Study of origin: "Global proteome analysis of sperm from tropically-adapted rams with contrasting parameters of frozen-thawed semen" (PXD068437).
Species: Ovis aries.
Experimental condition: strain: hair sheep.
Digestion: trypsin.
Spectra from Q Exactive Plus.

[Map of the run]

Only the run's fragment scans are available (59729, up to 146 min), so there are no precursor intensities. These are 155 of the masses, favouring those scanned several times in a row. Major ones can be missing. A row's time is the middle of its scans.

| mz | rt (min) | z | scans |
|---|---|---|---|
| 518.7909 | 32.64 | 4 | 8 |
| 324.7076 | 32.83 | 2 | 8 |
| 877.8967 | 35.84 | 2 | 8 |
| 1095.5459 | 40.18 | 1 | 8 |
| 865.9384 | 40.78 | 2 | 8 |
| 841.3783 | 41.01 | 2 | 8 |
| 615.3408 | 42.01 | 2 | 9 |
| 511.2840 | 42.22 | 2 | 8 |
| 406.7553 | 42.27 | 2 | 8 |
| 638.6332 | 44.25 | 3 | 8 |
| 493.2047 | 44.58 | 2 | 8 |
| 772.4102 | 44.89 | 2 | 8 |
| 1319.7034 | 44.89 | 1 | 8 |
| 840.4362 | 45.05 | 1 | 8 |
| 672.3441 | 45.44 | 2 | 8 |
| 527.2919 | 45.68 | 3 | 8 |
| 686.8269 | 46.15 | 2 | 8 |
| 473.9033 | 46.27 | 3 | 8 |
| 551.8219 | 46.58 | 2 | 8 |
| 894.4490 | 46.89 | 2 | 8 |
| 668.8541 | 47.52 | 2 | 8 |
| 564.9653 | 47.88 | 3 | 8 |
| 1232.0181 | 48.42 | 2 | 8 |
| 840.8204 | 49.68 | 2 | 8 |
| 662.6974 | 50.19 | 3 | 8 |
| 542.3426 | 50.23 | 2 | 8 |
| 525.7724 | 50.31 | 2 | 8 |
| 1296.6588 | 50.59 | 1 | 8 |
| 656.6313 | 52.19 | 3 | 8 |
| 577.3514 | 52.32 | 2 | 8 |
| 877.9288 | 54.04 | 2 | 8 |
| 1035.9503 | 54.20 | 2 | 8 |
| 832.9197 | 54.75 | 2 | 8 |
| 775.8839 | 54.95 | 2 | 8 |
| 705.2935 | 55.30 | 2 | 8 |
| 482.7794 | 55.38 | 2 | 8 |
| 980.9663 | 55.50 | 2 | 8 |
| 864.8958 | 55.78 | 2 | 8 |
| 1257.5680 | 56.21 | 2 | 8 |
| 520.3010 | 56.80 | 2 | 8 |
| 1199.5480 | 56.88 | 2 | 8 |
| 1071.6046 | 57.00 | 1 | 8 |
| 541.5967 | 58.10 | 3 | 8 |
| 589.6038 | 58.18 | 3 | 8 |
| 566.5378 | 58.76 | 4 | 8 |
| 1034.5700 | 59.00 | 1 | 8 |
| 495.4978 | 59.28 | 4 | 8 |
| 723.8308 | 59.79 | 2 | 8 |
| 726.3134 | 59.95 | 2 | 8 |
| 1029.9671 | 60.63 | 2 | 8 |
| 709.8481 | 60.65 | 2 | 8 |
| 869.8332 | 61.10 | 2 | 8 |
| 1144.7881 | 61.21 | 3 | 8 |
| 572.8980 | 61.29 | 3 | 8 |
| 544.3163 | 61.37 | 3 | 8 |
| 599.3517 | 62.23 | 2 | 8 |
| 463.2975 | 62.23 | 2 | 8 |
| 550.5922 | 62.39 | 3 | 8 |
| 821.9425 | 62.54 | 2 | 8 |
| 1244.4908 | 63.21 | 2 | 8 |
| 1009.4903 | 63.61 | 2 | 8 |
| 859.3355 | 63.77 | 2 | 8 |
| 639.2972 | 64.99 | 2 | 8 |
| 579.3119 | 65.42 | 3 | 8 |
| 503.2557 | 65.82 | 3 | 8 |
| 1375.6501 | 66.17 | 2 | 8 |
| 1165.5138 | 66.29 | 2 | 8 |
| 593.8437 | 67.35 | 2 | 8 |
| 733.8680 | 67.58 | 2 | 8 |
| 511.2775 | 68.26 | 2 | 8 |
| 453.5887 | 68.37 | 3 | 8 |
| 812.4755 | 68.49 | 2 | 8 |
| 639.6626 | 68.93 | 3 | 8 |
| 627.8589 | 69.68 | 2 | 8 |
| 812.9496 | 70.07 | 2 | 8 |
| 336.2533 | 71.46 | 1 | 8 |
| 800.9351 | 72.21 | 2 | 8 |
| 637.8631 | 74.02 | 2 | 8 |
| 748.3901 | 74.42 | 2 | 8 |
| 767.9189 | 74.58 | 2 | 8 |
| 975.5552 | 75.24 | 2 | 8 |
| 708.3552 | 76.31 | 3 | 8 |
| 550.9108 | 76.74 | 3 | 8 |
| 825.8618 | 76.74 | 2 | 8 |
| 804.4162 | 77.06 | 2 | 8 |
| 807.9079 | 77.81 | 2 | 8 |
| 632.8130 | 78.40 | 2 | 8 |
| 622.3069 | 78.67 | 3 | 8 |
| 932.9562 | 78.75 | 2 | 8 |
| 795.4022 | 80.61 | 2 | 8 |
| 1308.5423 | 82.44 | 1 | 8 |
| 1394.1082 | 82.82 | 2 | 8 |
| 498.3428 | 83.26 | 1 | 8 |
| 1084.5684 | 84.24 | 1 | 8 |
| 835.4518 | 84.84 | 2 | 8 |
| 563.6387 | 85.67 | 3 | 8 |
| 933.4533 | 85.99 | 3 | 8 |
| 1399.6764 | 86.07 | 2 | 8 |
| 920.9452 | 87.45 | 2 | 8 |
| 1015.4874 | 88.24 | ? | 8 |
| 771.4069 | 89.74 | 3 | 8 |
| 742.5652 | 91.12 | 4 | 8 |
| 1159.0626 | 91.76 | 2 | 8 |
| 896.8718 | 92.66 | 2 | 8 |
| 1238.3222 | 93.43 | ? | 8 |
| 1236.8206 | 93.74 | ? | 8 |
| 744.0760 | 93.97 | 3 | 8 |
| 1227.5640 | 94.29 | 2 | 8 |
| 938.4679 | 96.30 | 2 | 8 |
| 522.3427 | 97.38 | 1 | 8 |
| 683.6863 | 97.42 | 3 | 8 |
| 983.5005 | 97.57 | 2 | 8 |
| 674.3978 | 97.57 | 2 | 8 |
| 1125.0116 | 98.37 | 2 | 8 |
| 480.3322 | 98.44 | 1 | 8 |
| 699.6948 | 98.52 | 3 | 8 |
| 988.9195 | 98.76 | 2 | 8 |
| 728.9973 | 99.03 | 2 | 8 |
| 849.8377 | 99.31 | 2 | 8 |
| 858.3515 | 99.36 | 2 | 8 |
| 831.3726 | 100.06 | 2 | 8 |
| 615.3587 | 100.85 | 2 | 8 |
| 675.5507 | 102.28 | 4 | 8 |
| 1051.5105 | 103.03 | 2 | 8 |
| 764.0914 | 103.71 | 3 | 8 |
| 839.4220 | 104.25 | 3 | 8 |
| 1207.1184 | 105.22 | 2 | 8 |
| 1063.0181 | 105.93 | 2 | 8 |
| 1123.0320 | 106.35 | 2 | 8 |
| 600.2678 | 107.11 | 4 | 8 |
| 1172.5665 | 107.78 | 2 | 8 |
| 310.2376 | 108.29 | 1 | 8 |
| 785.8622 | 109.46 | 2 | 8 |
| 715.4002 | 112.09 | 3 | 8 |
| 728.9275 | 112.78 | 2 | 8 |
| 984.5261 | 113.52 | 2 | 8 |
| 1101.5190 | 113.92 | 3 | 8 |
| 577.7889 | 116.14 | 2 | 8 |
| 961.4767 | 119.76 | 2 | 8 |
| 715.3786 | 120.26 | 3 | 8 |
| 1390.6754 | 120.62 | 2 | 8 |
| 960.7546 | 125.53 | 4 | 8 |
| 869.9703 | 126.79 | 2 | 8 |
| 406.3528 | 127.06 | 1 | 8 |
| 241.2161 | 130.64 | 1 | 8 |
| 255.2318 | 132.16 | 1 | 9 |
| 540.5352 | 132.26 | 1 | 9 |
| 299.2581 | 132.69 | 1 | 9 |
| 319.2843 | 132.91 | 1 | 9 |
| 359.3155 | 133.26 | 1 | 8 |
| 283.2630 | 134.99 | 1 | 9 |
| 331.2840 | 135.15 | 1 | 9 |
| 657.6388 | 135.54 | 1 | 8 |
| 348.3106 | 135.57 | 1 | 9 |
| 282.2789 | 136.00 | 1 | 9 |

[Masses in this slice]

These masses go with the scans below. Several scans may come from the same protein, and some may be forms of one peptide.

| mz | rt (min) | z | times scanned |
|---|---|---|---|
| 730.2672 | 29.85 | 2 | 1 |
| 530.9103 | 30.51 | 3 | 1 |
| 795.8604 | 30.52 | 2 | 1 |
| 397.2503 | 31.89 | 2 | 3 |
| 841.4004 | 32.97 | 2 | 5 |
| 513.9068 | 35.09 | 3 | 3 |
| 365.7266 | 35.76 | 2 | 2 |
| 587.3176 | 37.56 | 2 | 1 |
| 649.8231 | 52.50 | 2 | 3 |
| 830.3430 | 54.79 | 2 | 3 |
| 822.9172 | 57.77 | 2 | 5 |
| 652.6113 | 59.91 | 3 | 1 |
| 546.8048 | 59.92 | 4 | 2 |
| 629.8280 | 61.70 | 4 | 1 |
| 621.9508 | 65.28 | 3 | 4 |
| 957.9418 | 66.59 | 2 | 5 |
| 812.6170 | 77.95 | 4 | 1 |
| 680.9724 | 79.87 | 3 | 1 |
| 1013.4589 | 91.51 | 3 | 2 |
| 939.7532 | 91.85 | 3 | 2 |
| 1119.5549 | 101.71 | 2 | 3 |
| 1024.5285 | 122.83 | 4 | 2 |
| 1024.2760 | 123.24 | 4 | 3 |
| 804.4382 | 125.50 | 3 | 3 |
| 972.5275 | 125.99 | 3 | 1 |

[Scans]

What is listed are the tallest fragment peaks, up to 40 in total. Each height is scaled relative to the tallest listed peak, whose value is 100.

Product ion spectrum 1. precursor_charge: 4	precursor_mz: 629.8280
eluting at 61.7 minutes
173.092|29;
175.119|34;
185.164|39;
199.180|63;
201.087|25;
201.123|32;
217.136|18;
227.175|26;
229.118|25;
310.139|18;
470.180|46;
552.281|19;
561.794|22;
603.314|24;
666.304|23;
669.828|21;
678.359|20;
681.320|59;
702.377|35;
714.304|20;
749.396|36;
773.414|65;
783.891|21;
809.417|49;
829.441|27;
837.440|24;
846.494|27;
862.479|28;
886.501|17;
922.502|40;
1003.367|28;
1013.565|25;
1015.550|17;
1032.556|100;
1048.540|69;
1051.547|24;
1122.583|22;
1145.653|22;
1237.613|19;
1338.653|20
Marked peaks: b10-NH3 = 1048.540 | y5 = 681.320 | y6 = 809.417 | y7 = 922.502 | y1 = 175.119 | b2 = 173.092 | y15+++ = 603.314 | y8 = 1051.547 | b8 = 837.440 | y9 = 1122.583 | y9++ = 561.794 | y13++ = 783.891 | y11++ = 669.828 | y11 = 1338.653 | y10 = 1237.613 | y4 = 552.281 | PPD internal = 310.139
Candidates, best first:
#1 ATVKPPDQLDLTDAELKEEFTR [99%]
Protein: Dynein axonemal intermediate chain 1 (JEQ12_008890, A0A836AIT5)

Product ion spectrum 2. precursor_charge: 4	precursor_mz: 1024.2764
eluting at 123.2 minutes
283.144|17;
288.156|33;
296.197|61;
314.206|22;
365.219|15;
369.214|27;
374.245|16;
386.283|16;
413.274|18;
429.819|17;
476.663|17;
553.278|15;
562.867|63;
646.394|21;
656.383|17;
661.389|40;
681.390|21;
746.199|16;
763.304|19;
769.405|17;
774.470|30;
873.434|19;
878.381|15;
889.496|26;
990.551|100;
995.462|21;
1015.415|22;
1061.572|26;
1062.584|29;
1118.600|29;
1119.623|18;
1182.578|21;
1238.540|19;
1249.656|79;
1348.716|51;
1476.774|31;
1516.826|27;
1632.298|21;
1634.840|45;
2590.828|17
Marked peaks: y9 = 990.551 | y6 = 661.389 | b3 = 288.156 | y7 = 774.470 | y10 = 1118.600 | b4-H2O = 369.214 | y14 = 1516.826 | y8 = 889.496 | LSVL internal = 413.274 | y3 = 374.245
Candidates, best first:
#1 SLSVLDDSANFDHLPSLDGHITQLDGLLQTDLSSLVQK with an M+2 precursor [60%]
#2 anything else [40%]
Protein: Prominin-1 (JEQ12_017633, A0A836AG20), if the peptide is right

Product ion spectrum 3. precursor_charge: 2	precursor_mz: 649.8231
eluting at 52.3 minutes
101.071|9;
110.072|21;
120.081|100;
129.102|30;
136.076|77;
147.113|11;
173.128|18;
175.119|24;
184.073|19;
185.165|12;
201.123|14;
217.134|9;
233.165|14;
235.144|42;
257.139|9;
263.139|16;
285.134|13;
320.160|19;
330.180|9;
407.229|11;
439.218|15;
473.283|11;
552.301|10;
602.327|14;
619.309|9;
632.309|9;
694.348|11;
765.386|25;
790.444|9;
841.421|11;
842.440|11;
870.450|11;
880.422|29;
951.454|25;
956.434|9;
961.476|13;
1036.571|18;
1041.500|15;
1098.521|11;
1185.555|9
Marked peaks: immonium F = 120.081 | immonium Y = 136.076 | y7 = 880.422 | y6 = 765.386 | y8 = 951.454 | y1 = 175.119 | a2 = 173.128 | b2 = 201.123 | y5 = 602.327 | y4 = 473.283 | y9 = 1098.521 | immonium Q = 101.071 | y10 = 1185.555 | b3-H2O = 330.180
Candidates, best first:
#1 LSFADYEQAVR [99%]
Protein: EF-hand domain-containing protein (JEQ12_019269, A0A6P7EC74)

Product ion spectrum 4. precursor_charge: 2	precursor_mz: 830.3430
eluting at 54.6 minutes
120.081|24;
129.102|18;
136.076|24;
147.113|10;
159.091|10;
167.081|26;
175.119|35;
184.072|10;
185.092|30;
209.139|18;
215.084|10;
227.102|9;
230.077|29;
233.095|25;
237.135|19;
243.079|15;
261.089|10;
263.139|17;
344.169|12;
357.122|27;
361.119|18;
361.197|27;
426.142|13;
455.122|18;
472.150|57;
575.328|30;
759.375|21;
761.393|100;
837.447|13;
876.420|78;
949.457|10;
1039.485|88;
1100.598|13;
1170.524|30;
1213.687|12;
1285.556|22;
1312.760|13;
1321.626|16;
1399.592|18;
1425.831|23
Marked peaks: none
Candidates, best first: unidentified

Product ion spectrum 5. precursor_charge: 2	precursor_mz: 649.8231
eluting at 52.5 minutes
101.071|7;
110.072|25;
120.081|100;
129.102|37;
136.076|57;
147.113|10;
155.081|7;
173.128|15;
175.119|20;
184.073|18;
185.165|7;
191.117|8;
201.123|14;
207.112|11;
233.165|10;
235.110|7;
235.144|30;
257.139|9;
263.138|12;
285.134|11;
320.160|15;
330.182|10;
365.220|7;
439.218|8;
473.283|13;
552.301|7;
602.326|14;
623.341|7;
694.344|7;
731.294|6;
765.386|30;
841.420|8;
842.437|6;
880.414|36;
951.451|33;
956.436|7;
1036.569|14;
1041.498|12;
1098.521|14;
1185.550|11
Same precursor as scan 3 and at about the same time. The peaks in common include that scan's y1, y4, y5, y6, y7, y8, y9 and y10.
Marked peaks: immonium F = 120.081 | immonium Y = 136.076 | y7 = 880.414 | y8 = 951.451 | y6 = 765.386 | y1 = 175.119 | a2 = 173.128 | y5 = 602.326 | b2 = 201.123 | y9 = 1098.521 | y4 = 473.283 | SF-CO internal = 207.112 | y10 = 1185.550 | b3-H2O = 330.182 | SF internal = 235.110 | immonium Q = 101.071
Candidates, best first:
#1 LSFADYEQAVR [99%]
Protein: EF-hand domain-containing protein (JEQ12_019269, A0A6P7EC74)

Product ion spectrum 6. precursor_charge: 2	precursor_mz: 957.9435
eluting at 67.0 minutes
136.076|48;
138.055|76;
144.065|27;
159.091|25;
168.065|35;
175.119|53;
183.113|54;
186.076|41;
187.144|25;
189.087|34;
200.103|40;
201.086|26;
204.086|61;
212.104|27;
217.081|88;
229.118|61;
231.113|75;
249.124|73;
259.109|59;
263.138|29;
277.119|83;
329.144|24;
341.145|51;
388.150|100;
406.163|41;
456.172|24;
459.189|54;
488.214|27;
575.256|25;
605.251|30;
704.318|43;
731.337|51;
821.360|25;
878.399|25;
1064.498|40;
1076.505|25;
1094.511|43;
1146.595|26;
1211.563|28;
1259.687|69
Marked peaks: b3-H2O = 388.150 | b2 = 277.119 | a2 = 249.124 | y2-H2O = 229.118 | b2-H2O = 259.109 | b4-H2O = 459.189 | PNE internal = 341.145 | b9 = 1094.511 | b6 = 704.318 | b3 = 406.163 | y9 = 1064.498 | b5 = 605.251 | y10 = 1211.563 | PNEF internal = 488.214 | b9-H2O = 1076.505 | y7 = 821.360 | EAQ internal = 329.144 | DPNE internal = 456.172
Candidates, best first:
#1 EFEAQVFKDPNEFSEV [90%]
Protein: EF-hand domain-containing protein (JEQ12_019269, A0A6P7EC74)

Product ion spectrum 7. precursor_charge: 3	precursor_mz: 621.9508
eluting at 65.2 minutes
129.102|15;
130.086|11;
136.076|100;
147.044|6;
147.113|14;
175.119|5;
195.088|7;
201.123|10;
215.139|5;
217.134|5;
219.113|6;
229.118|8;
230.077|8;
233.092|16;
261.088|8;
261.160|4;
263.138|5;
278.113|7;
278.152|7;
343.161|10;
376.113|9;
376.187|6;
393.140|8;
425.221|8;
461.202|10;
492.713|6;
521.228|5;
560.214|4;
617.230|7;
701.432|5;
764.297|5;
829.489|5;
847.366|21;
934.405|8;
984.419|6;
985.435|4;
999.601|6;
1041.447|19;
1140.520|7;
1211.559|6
Marked peaks: immonium Y = 136.076 | y7 = 847.366 | y9 = 1041.447 | y1-H2O = 129.102 | y1 = 147.113 | y1-NH3 = 130.086 | NDL internal = 343.161 | DL-CO internal = 201.123 | b3-NH3 = 376.113 | b3 = 393.140 | ND internal = 230.077 | y3 = 425.221 | b2-NH3 = 261.088 | DL internal = 229.118 | b2 = 278.113 | y10 = 1140.520 | y2 = 278.152 | GH internal = 195.088 | FA internal = 219.113 | y8 = 984.419 | y11 = 1211.559 | y8++ = 492.713 | DLF internal = 376.187 | y9++ = 521.228 | LF internal = 261.160
Candidates, best first:
#1 YNDLFAVGHGSYDFMK [99%]
Protein: Dynein axonemal intermediate chain 1 (JEQ12_008890, A0A836AIT5)

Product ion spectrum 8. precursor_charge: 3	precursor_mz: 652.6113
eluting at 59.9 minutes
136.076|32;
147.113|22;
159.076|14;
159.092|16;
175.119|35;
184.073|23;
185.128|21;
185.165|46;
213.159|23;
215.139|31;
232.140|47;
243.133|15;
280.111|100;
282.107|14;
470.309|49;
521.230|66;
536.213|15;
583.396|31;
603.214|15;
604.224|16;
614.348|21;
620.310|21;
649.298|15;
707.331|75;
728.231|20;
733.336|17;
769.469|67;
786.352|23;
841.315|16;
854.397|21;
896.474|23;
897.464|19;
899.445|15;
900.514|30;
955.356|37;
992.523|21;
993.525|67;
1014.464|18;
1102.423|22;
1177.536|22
Marked peaks: y7 = 707.331 | y5 = 521.230 | y2 = 232.140 | b8 = 955.356 | y1 = 175.119 | b9 = 1102.423 | y8 = 854.397 | b6 = 728.231 | b7 = 841.315
Candidates, best first:
#1 DDMDHNLNFFSVSSDGR [99%]
Protein: Dynein axonemal intermediate chain 1 (JEQ12_008890, A0A836AIT5)

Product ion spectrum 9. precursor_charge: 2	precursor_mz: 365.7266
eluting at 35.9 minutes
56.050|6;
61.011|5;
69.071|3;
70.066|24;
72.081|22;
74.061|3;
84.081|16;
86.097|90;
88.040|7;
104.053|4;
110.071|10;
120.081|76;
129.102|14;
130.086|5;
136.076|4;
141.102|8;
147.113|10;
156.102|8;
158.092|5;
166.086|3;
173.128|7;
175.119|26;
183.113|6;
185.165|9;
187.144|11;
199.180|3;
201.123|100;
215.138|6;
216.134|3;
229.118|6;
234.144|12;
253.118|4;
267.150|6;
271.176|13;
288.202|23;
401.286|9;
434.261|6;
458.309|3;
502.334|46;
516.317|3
Marked peaks: none
Candidates, best first: none found

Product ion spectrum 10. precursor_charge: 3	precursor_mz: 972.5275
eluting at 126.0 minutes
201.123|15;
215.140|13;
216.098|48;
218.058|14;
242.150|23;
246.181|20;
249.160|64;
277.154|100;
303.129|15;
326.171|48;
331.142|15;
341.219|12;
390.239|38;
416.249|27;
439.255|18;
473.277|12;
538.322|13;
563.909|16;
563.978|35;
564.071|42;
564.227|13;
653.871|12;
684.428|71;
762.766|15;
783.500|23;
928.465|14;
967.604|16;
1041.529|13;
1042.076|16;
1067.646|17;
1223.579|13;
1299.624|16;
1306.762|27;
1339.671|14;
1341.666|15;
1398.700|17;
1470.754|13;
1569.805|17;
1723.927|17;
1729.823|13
Marked peaks: b2 = 277.154 | y6 = 684.428 | a2 = 249.160 | PLD internal = 326.171 | b3 = 390.239 | y12 = 1306.762 | y7 = 783.500 | y2 = 246.181 | PLDL internal = 439.255 | y16 = 1723.927 | y9 = 967.604 | LC[Carbamidomethyl]G internal = 331.142 | PLDLV internal = 538.322
Candidates, best first:
#1 YLLLC[Carbamidomethyl]GLGGMLSC[Carbamidomethyl]GLTHTAIVPLDLVK with an M+1 precursor [90%]
Protein: Uncharacterized protein (LOC101119086, A0AC11DIW3)

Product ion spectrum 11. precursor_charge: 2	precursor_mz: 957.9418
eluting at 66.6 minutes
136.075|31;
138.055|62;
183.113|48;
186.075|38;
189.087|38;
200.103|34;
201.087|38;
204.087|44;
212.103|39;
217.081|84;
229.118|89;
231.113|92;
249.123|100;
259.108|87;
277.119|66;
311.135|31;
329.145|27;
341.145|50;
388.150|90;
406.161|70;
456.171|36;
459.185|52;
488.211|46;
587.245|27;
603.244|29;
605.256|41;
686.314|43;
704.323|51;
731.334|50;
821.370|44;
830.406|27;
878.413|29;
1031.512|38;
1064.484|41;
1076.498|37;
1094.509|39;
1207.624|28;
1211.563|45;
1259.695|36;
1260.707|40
Same precursor as scan 6 and at about the same time. The peaks in common include that scan's b2, b3, b5, b6, b9, y7, y9 and y10.
Marked peaks: a2 = 249.123 | b3-H2O = 388.150 | y2-H2O = 229.118 | b2-H2O = 259.108 | SE internal = 217.081 | b3 = 406.161 | b2 = 277.119 | b4-H2O = 459.185 | b6 = 704.323 | PNE internal = 341.145 | PNEF internal = 488.211 | y10 = 1211.563 | y7 = 821.370 | b6-H2O = 686.314 | b5 = 605.256 | y9 = 1064.484 | PN internal = 212.103 | b9 = 1094.509 | EA internal = 201.087 | SE-CO internal = 189.087 | b9-H2O = 1076.498 | DPNE internal = 456.171 | AQ internal = 200.103 | EAQ-H2O internal = 311.135 | b5-H2O = 587.245 | EAQ internal = 329.145
Candidates, best first:
#1 EFEAQVFKDPNEFSEV [90%]
Protein: EF-hand domain-containing protein (JEQ12_019269, A0A6P7EC74)

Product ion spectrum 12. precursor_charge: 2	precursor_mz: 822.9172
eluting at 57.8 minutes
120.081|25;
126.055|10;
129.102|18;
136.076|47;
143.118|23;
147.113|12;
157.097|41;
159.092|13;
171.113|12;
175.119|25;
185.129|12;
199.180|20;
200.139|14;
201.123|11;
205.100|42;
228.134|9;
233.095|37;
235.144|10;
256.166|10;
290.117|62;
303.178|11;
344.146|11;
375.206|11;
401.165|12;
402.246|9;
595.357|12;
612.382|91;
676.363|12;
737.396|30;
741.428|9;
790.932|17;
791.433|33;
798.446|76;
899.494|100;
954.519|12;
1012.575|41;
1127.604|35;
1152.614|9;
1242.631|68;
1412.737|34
Marked peaks: y8 = 899.494 | y5 = 612.382 | y7 = 798.446 | y11 = 1242.631 | b3 = 290.117 | a2 = 205.100 | y9 = 1012.575 | b2 = 233.095 | y10 = 1127.604 | y13 = 1412.737 | y1 = 175.119 | GI-CO internal = 143.118 | VQ-CO internal = 200.139 | y5-NH3 = 595.357 | GIDD internal = 401.165 | GI internal = 171.113 | IDD internal = 344.146 | y2 = 303.178 | VQ internal = 228.134 | y3 = 402.246 | y6 = 741.428
Candidates, best first:
#1 TMGIDDLTGEPLVQR [99%]
Protein: Adenylate kinase 3 (AK3, A0AC11DP60)

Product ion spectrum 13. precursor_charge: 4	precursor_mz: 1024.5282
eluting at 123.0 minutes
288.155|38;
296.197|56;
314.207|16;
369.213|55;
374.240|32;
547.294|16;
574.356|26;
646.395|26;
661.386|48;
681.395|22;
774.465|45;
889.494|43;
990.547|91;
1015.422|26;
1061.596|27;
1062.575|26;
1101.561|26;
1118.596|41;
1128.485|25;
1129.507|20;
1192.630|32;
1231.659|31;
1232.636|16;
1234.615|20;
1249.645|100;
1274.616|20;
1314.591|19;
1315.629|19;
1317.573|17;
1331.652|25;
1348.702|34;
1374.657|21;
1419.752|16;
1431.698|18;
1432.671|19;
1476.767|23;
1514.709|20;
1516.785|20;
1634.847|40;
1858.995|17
Marked peaks: y9 = 990.547 | b4-H2O = 369.213 | y6 = 661.386 | y7 = 774.465 | y8 = 889.494 | y10 = 1118.596 | b3 = 288.155 | y3 = 374.240 | y5 = 574.356 | y10-NH3 = 1101.561 | b26++ = 1374.657 | b14 = 1514.709 | y17 = 1858.995 | y23-NH3++ = 1232.636
Candidates, best first:
#1 SLSVLDDSANFDHLPSLDGHITQLDGLLQTDLSSLVQK with an M+3 precursor [90%]
Protein: Prominin-1 (JEQ12_017633, A0A836AG20)

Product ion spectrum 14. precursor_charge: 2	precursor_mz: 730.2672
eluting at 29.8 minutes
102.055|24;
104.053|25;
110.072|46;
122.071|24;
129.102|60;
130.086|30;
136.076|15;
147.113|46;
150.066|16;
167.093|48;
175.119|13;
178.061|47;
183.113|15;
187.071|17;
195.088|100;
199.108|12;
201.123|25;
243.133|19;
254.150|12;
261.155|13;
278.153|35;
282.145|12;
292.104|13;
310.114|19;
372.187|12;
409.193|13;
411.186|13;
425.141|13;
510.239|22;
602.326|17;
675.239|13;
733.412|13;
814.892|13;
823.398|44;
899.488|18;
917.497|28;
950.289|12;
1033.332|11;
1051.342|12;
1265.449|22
Marked peaks: b2 = 195.088 | y1-H2O = 129.102 | a2 = 167.093 | immonium H = 110.072 | y1 = 147.113 | y2 = 278.153 | y1-NH3 = 130.086 | immonium M = 104.053 | y4 = 510.239 | y10 = 1265.449 | b3 = 310.114 | immonium Y = 136.076 | b4 = 425.141 | y3 = 409.193 | b6 = 675.239 | b3-H2O = 292.104 | b8 = 950.289 | b9 = 1051.342 | b9-H2O = 1033.332
Candidates, best first:
#1 GHDDSYC[Carbamidomethyl]DTMMK [99%]
Protein: Uncharacterized protein (LOC101114959, A0AC11CSS4)

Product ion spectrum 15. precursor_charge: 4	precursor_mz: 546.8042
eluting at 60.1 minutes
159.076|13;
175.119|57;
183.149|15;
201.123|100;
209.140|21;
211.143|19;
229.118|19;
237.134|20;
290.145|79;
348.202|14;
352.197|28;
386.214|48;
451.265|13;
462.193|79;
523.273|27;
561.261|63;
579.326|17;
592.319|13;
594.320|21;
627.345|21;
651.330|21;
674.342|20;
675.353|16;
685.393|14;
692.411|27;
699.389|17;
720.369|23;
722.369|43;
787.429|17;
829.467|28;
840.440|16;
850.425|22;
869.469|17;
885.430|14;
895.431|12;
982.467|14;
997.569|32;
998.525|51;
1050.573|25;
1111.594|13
Marked peaks: y4 = 462.193 | y2 = 290.145 | y5 = 561.261 | y1 = 175.119 | y9 = 997.569 | b3 = 352.197 | b9 = 1050.573 | HV-CO internal = 209.140 | b10++ = 594.320 | HV internal = 237.134 | y6 = 674.342 | PI internal = 211.143 | b12++ = 699.389 | y7 = 787.429 | b5 = 579.326 | b7 = 840.440 | PI-CO internal = 183.149 | PIH internal = 348.202 | b4 = 451.265
Candidates, best first:
#1 LTHVQFNPIHPIIIVGDDR [99%]
Protein: Dynein axonemal intermediate chain 1 (JEQ12_008890, A0A836AIT5)

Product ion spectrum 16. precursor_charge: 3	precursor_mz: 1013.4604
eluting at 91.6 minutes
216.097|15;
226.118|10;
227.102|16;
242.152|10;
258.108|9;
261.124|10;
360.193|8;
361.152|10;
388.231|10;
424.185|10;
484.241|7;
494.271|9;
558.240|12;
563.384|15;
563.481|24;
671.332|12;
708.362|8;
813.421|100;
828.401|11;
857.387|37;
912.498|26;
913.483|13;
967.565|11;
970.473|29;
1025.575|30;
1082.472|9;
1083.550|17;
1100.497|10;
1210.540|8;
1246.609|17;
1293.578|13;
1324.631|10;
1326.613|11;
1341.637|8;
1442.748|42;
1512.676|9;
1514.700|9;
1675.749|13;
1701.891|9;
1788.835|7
Marked peaks: y13 = 1442.748 | y8 = 857.387 | y9 = 970.473 | y11 = 1246.609 | y10 = 1083.550 | y5 = 558.240 | y6 = 671.332 | y15-NH3++ = 828.401 | b3 = 361.152 | PVY internal = 360.193
Candidates, best first:
#1 MTQC[Carbamidomethyl]YFEGGYQETPVYLLGELGC[Carbamidomethyl]GHK with an M+1 precursor [90%]
Protein: 5-oxoprolinase, ATP-hydrolysing (OPLAH, A0AC11DL38)

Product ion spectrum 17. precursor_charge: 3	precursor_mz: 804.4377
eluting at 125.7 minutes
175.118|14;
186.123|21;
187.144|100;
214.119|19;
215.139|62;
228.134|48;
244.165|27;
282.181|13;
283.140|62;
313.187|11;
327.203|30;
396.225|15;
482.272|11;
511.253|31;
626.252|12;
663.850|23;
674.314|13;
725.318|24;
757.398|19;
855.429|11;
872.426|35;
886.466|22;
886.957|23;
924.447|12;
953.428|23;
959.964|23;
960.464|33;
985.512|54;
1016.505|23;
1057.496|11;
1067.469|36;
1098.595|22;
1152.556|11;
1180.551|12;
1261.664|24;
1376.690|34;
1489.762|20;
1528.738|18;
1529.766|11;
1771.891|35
Marked peaks: a2 = 187.144 | b2 = 215.139 | PGQ internal = 283.140 | y8 = 985.512 | LN internal = 228.134 | y7 = 872.426 | y15 = 1771.891 | y11 = 1376.690 | PGQID internal = 511.253 | LNV internal = 327.203 | y2 = 244.165 | y10 = 1261.664 | y9 = 1098.595 | y15++ = 886.466 | NV-CO internal = 186.123 | y12 = 1489.762 | y6 = 757.398 | NV internal = 214.119 | PGQI internal = 396.225 | PGQIDY internal = 674.314 | y4 = 482.272 | NVV internal = 313.187
Candidates, best first:
#1 TLLNVVPGQIDYILDQFTHPK [99%]
Protein: Prominin-1 (JEQ12_017633, A0A836AG20)

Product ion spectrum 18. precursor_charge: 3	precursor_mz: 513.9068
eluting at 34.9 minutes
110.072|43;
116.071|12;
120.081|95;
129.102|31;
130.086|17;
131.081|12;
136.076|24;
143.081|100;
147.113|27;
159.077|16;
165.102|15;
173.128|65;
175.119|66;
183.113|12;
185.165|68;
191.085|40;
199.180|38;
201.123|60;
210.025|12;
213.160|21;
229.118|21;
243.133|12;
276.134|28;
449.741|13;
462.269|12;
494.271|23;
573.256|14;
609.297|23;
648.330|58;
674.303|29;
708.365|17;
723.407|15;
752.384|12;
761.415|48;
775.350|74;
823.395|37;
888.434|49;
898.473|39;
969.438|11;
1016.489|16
Marked peaks: immonium F = 120.081 | y6 = 775.350 | y1 = 175.119 | y7 = 888.434 | immonium H = 110.072 | a2 = 191.085 | y5 = 674.303 | y8 = 1016.489 | y4 = 573.256
Candidates, best first:
#1 SMSAFQITTC[Carbamidomethyl]THR [99%]
Protein: Uncharacterized protein (LOC101114959, A0AC11CSS4)

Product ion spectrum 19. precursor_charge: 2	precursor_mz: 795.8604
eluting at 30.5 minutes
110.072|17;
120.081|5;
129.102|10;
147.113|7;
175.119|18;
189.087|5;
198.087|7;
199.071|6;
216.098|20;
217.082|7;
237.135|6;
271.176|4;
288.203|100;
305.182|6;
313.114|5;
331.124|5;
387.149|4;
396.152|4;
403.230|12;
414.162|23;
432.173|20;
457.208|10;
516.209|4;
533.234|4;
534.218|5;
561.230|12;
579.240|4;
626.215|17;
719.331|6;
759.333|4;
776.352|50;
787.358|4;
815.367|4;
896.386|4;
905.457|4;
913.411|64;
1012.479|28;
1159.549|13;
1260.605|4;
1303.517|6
Marked peaks: y2 = 288.203 | y8 = 913.411 | y7 = 776.352 | y9 = 1012.479 | b4-H2O = 414.162 | TN internal = 216.098 | b4 = 432.173 | y1 = 175.119 | immonium H = 110.072 | y10 = 1159.549 | y3 = 403.230 | b5-H2O = 561.230 | y8++ = 457.208 | TN-H2O internal = 198.087 | b2 = 217.082 | y6 = 719.331 | b12 = 1303.517 | b2-H2O = 199.071 | VH internal = 237.135 | immonium F = 120.081 | b3-H2O = 313.114 | b3 = 331.124 | a2 = 189.087 | y8-NH3 = 896.386 | y11 = 1260.605 | b7 = 815.367 | y2-NH3 = 271.176 | b5 = 579.240 | y7-NH3 = 759.333
Candidates, best first:
#1 DTNTFVHGNSDDIR [99%]
Protein: Uncharacterized protein (LOC101114959, A0AC11CSS4)

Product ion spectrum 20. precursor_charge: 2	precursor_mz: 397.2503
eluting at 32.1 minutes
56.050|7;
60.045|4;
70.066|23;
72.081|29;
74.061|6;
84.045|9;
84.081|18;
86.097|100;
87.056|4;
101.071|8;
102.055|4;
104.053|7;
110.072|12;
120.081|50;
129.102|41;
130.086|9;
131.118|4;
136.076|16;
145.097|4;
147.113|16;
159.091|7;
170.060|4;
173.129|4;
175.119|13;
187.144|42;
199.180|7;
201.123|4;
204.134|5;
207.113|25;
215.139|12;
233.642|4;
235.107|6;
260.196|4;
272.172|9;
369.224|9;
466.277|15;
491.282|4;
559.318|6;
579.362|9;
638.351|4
Marked peaks: immonium L/I = 86.097 | a2 = 187.144 | immonium P = 70.066 | y4 = 466.277 | b2 = 215.139 | y2 = 272.172 | y5 = 579.362 | y3 = 369.224 | a1 = 74.061 | y4++ = 233.642
Candidates, best first:
#1 TILPPRP [95%]
Protein: Uncharacterized protein (LOC101114959, A0AC11CSS4)

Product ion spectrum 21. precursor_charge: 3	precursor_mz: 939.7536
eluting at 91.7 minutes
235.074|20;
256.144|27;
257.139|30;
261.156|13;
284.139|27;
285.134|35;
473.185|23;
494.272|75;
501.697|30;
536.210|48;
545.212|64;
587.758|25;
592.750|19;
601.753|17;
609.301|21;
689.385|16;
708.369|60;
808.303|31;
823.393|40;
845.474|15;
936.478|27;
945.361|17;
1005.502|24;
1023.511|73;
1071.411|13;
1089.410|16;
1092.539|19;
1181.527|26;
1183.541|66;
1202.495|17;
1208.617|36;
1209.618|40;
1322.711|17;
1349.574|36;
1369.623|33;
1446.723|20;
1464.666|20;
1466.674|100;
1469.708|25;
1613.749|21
Marked peaks: none
Candidates, best first: not identified

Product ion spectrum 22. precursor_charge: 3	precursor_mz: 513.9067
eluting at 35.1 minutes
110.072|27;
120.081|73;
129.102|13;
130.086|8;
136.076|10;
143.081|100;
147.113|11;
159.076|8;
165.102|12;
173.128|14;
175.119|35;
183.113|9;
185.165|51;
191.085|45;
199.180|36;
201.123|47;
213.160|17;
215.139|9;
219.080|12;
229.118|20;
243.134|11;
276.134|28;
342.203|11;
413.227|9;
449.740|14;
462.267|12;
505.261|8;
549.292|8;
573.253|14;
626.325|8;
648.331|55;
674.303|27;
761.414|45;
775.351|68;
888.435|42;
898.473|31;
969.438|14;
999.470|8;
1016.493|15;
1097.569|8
Same precursor as scan 18 and at about the same time. The peaks in common include scan 18's y1, y4, y5, y6, y7 and y8.
Marked peaks: immonium F = 120.081 | y6 = 775.351 | a2 = 191.085 | y7 = 888.435 | y1 = 175.119 | y5 = 674.303 | immonium H = 110.072 | y8 = 1016.493 | y4 = 573.253 | b2 = 219.080 | y3 = 413.227 | y8-NH3 = 999.470
Candidates, best first:
#1 SMSAFQITTC[Carbamidomethyl]THR [99%]
Protein: Uncharacterized protein (LOC101114959, A0AC11CSS4)

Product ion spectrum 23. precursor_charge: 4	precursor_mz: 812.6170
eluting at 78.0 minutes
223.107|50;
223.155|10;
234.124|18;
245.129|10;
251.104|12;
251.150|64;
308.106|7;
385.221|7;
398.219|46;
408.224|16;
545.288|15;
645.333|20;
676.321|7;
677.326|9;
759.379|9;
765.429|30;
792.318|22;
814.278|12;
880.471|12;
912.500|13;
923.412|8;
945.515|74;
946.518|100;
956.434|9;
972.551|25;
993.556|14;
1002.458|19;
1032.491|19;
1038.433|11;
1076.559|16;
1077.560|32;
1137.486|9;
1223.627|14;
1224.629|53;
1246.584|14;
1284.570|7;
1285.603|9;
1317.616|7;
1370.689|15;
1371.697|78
Marked peaks: a2 = 223.107 | y5 = 645.333 | y8 = 1032.491 | b2 = 251.104 | y6 = 759.379 | y3 = 385.221 | y11 = 1317.616
Candidates, best first:
#1 SYSSQFLDTYDAHNMAVDAVSWNPYHTK [60%]
#2 anything else [40%]
Protein: Dynein axonemal intermediate chain 1 (JEQ12_008890, A0A836AIT5), if the peptide is right
Likely also present: AVVHGIVM[Oxidation]GIPVPFPIPESDGC[Carbamidomethyl]K (3+, m/z 812.42): y7 = 792.318 | b9 = 880.471 | b10 = 993.556 | y9 = 1002.458 | y11 = 1246.584

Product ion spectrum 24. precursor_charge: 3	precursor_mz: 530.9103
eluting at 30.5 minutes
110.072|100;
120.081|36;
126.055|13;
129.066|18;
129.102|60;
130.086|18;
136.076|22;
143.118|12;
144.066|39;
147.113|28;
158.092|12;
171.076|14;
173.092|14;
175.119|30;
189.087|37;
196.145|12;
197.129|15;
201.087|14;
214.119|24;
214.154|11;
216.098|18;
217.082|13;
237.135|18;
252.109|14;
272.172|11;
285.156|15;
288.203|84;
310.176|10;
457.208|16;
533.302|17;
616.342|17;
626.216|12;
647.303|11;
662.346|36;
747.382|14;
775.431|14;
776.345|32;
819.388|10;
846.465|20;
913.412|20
Same neutral mass as scan 19, in a different charge state and at about the same time. Shared peaks include scan 19's b2, y1, y2, y7, y8 and y8++.
Marked peaks: immonium H = 110.072 | y2 = 288.203 | a2 = 189.087 | immonium F = 120.081 | y7 = 776.345 | y1 = 175.119 | y8 = 913.412 | TN internal = 216.098 | VH internal = 237.135 | y8++ = 457.208 | b2 = 217.082 | y1-NH3 = 158.092
Candidates, best first:
#1 DTNTFVHGNSDDIR [90%]
Protein: Uncharacterized protein (LOC101114959, A0AC11CSS4)

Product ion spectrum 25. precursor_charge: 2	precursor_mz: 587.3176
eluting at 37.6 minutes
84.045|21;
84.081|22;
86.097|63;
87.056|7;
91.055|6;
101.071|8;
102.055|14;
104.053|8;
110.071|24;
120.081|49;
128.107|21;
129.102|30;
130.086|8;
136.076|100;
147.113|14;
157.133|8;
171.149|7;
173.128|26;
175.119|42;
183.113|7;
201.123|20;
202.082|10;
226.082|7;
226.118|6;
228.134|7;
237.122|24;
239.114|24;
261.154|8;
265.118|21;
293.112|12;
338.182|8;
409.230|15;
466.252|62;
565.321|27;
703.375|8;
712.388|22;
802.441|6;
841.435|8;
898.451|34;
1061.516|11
Marked peaks: immonium L/I = 86.097 | immonium F = 120.081 | y1-H2O = 129.102 | immonium H = 110.071 | b2 = 239.114 | immonium K-NH3 = 84.081 | y1 = 147.113 | b3 = 338.182 | y1-NH3 = 130.086 | y2 = 261.154 | immonium N = 87.056
Candidates, best first:
#1 THVFDLSINK [90%]
Protein: Dynein axonemal intermediate chain 1 (JEQ12_008890, A0A836AIT5)

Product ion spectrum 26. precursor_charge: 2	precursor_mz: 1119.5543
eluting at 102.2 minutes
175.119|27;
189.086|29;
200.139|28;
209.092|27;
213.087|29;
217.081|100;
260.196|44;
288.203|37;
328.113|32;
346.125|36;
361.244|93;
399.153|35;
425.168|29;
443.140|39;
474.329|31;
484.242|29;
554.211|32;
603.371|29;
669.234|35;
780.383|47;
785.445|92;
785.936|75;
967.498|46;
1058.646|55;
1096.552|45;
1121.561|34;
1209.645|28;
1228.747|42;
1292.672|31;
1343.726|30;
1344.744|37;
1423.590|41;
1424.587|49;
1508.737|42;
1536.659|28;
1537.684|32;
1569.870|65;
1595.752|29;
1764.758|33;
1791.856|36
Marked peaks: SE internal = 217.081 | y3 = 361.244 | y14++ = 785.445 | y14 = 1569.870 | y9 = 1058.646 | b13 iso1 = 1424.587 | y2 = 260.196 | y11 = 1228.747 | b13 = 1423.590 | SEE internal = 346.125 | PDEG internal = 399.153 | b6 = 669.234 | b16 = 1764.758 | DPD internal = 328.113 | b5 = 554.211 | y4 = 474.329 | b4 = 425.168 | DP internal = 213.087 | y5 = 603.371 | SE-CO internal = 189.086 | b14 = 1536.659 | b2 = 209.092
Candidates, best first:
#1 [Gln->pyro-Glu]-QPSEEDPDEGIKDLVEITLK [99%]
Protein: EF-hand domain-containing protein (JEQ12_019269, A0A6P7EC74)

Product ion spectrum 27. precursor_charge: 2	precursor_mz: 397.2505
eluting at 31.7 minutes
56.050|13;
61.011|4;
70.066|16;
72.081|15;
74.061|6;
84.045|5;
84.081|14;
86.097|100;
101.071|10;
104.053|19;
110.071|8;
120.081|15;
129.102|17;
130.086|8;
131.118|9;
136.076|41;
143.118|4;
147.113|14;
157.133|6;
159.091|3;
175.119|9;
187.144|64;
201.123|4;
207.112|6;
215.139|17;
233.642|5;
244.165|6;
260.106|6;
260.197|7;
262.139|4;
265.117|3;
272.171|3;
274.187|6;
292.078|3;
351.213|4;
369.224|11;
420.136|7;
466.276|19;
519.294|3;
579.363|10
Same precursor as scan 20 and at about the same time. The peaks in common include scan 20's b2, y2, y3, y4, y4++ and y5.
Marked peaks: immonium L/I = 86.097 | a2 = 187.144 | y4 = 466.276 | b2 = 215.139 | immonium P = 70.066 | y3 = 369.224 | y5 = 579.363 | a1 = 74.061 | y4++ = 233.642 | y3-H2O = 351.213 | y2 = 272.171
Candidates, best first:
#1 TILPPRP [90%]
Protein: Uncharacterized protein (LOC101114959, A0AC11CSS4)

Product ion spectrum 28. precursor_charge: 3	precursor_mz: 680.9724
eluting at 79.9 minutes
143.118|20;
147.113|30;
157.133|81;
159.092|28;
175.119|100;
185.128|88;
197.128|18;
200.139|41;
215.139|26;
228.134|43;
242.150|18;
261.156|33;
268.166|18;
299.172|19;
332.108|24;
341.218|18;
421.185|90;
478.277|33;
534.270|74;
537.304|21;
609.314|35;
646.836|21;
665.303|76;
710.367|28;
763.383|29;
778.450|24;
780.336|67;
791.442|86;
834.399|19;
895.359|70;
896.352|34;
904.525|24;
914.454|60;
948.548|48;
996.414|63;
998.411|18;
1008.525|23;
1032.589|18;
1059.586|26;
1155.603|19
Marked peaks: y1 = 175.119 | y3 = 421.185 | y5 = 665.303 | y4 = 534.270 | y7 = 895.359 | y6 = 780.336 | y8 = 996.414 | b8 = 914.454 | b2 = 228.134 | a2 = 200.139 | b5 = 609.314 | b4 = 478.277 | b6 = 710.367 | TDD internal = 332.108 | b3 = 341.218
Candidates, best first:
#1 NILHMTFGMTDDMIMDR [99%]
Protein: EF-hand domain-containing protein (JEQ12_019269, A0A6P7EC74)

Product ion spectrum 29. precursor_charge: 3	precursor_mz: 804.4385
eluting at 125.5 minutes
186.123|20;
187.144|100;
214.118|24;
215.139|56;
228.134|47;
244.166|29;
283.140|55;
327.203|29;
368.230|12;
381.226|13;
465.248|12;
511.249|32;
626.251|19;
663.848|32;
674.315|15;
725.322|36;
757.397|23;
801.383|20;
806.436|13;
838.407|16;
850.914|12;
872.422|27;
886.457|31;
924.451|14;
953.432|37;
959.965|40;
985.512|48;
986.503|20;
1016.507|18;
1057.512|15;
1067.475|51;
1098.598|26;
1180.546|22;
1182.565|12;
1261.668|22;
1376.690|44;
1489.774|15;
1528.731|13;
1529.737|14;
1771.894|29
The same precursor as scan 17 and at about the same time. The peaks in common include that scan's y7, y8, y9, y10, y11, y12, y15 and y15++.
Marked peaks: a2 = 187.144 | b2 = 215.139 | PGQ internal = 283.140 | y8 = 985.512 | LN internal = 228.134 | y11 = 1376.690 | PGQID internal = 511.249 | y15++ = 886.457 | y15 = 1771.894 | LNV internal = 327.203 | y2 = 244.166 | y7 = 872.422 | y9 = 1098.598 | NV internal = 214.118 | y6 = 757.397 | y10 = 1261.668 | NV-CO internal = 186.123 | PGQIDY internal = 674.315 | y12 = 1489.774 | y3 = 381.226 | y4-NH3 = 465.248
Candidates, best first:
#1 TLLNVVPGQIDYILDQFTHPK [99%]
Protein: Prominin-1 (JEQ12_017633, A0A836AG20)

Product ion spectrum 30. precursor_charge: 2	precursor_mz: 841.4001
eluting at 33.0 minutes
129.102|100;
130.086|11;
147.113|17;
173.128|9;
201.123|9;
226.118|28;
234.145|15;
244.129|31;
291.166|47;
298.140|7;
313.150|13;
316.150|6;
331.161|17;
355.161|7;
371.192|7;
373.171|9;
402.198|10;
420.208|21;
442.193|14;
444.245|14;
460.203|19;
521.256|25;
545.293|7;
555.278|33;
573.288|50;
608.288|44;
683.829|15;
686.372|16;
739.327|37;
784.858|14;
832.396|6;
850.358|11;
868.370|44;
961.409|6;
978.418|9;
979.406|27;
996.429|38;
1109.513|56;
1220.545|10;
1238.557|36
Marked peaks: y1-H2O = 129.102 | y3 = 291.166 | y6 = 608.288 | y5 = 521.256 | y4 = 420.208 | y1 = 147.113 | y2 = 234.145 | y14++ = 784.858 | y1-NH3 = 130.086 | y4-H2O = 402.198 | a2 = 173.128 | b2 = 201.123 | ELQ internal = 371.192 | parent-H2O++ = 832.396
Candidates, best first:
#1 ISGK[Acetyl]ELQEM[Oxidation]STEGSK [55%]
#2 [Acetyl]-ISGKELQEM[Oxidation]STEGSK [35%]
Protein: Clusterin (Fragments) (CLU, P17698)

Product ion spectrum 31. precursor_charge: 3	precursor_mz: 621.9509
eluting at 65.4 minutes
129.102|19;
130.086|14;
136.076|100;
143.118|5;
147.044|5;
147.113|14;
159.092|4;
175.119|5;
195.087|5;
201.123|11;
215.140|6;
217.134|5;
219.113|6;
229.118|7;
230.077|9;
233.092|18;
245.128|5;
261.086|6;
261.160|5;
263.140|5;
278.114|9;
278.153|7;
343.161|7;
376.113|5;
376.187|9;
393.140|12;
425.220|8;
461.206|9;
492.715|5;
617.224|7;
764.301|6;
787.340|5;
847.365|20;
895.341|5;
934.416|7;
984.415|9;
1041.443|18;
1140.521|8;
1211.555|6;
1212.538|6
The same precursor as scan 7 and at about the same time. Shared peaks include scan 7's y2, y3, y7, y8, y8++, y9, y10 and y11.
Marked peaks: immonium Y = 136.076 | y7 = 847.365 | y1-H2O = 129.102 | y9 = 1041.443 | y1-NH3 = 130.086 | y1 = 147.113 | b3 = 393.140 | DL-CO internal = 201.123 | y8 = 984.415 | DLF internal = 376.187 | b2 = 278.114 | ND internal = 230.077 | y10 = 1140.521 | y3 = 425.220 | y2 = 278.153 | DL internal = 229.118 | y5-H2O++ = 343.161 | FA internal = 219.113 | b2-NH3 = 261.086 | y11 = 1211.555 | b3-NH3 = 376.113 | y8++ = 492.715 | LF internal = 261.160 | GH internal = 195.087
Candidates, best first:
#1 YNDLFAVGHGSYDFMK [99%]
Protein: Dynein axonemal intermediate chain 1 (JEQ12_008890, A0A836AIT5)

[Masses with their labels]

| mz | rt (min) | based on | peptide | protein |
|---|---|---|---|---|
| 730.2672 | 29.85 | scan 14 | GHDDSYC[Carbamidomethyl]DTMMK | Uncharacterized protein (A0AC11CSS4) |
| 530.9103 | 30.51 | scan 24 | DTNTFVHGNSDDIR | Uncharacterized protein (A0AC11CSS4) |
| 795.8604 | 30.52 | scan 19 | DTNTFVHGNSDDIR | Uncharacterized protein (A0AC11CSS4) |
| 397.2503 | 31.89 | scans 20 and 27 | TILPPRP | Uncharacterized protein (A0AC11CSS4) |
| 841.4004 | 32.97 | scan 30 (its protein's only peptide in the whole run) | ISGK[Acetyl]ELQEM[Oxidation]STEGSK (site uncertain) | CLU (rests on one peptide) |
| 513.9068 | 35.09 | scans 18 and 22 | SMSAFQITTC[Carbamidomethyl]THR | Uncharacterized protein (A0AC11CSS4) |
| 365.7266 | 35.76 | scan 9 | unknown | - |
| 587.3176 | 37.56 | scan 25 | THVFDLSINK | Dynein axonemal intermediate chain 1 (A0A836AIT5) |
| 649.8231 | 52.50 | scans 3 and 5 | LSFADYEQAVR | EF-hand domain-containing protein (A0A6P7EC74) |
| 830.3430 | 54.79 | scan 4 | unknown | - |
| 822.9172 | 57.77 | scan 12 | TMGIDDLTGEPLVQR | AK3 |
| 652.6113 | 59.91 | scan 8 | DDMDHNLNFFSVSSDGR | Dynein axonemal intermediate chain 1 (A0A836AIT5) |
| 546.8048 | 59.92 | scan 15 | LTHVQFNPIHPIIIVGDDR | Dynein axonemal intermediate chain 1 (A0A836AIT5) |
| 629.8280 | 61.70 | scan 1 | ATVKPPDQLDLTDAELKEEFTR | Dynein axonemal intermediate chain 1 (A0A836AIT5) |
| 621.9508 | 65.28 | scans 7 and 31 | YNDLFAVGHGSYDFMK | Dynein axonemal intermediate chain 1 (A0A836AIT5) |
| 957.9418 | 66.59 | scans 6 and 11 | EFEAQVFKDPNEFSEV | EF-hand domain-containing protein (A0A6P7EC74) |
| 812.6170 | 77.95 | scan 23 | SYSSQFLDTYDAHNMAVDAVSWNPYHTK (uncertain) | Dynein axonemal intermediate chain 1 (A0A836AIT5), if the peptide is right |
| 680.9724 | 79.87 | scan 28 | NILHMTFGMTDDMIMDR | EF-hand domain-containing protein (A0A6P7EC74) |
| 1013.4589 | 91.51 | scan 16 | MTQC[Carbamidomethyl]YFEGGYQETPVYLLGELGC[Carbamidomethyl]GHK with an M+1 precursor | OPLAH |
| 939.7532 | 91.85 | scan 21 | unknown | - |
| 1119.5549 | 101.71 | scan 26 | [Gln->pyro-Glu]-QPSEEDPDEGIKDLVEITLK | EF-hand domain-containing protein (A0A6P7EC74) |
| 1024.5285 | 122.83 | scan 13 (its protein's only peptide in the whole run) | SLSVLDDSANFDHLPSLDGHITQLDGLLQTDLSSLVQK with an M+3 precursor | Prominin-1 (A0A836AG20) (rests on one peptide) |
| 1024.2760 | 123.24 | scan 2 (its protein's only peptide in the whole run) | SLSVLDDSANFDHLPSLDGHITQLDGLLQTDLSSLVQK with an M+2 precursor (uncertain) | Prominin-1 (A0A836AG20), if the peptide is right (rests on one peptide) |
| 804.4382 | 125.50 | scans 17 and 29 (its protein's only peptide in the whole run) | TLLNVVPGQIDYILDQFTHPK | Prominin-1 (A0A836AG20) (rests on one peptide) |
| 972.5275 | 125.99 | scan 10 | YLLLC[Carbamidomethyl]GLGGMLSC[Carbamidomethyl]GLTHTAIVPLDLVK with an M+1 precursor | Uncharacterized protein (A0AC11DIW3) |

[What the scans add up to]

- Scans 1, 7, 8, 15, 25 and 31: 5 peptides of Dynein axonemal intermediate chain 1 (JEQ12_008890, A0A836AIT5). These scans cover residues 42-63, 338-353, 437-453, 601-610 and 627-645 of its 694 residues. Scan 23 may belong here too.
- Scans 3, 5, 6, 11, 26 and 28: 4 peptides of EF-hand domain-containing protein (JEQ12_019269, A0A6P7EC74). These scans cover residues 56-72, 137-156, 166-176 and 197-212 of its 212 residues.
- Scans 13, 17 and 29: 2 peptides of Prominin-1 (JEQ12_017633, A0A836AG20). These scans cover residues 194-214 and 313-350 of its 1090 residues. Scan 2 may belong here too.
- Scans 14, 18, 19, 20, 22, 24 and 27: 4 peptides of Uncharacterized protein (LOC101114959, A0AC11CSS4). These scans cover residues 53-64, 74-87, 105-117 and 151-157 of its 157 residues.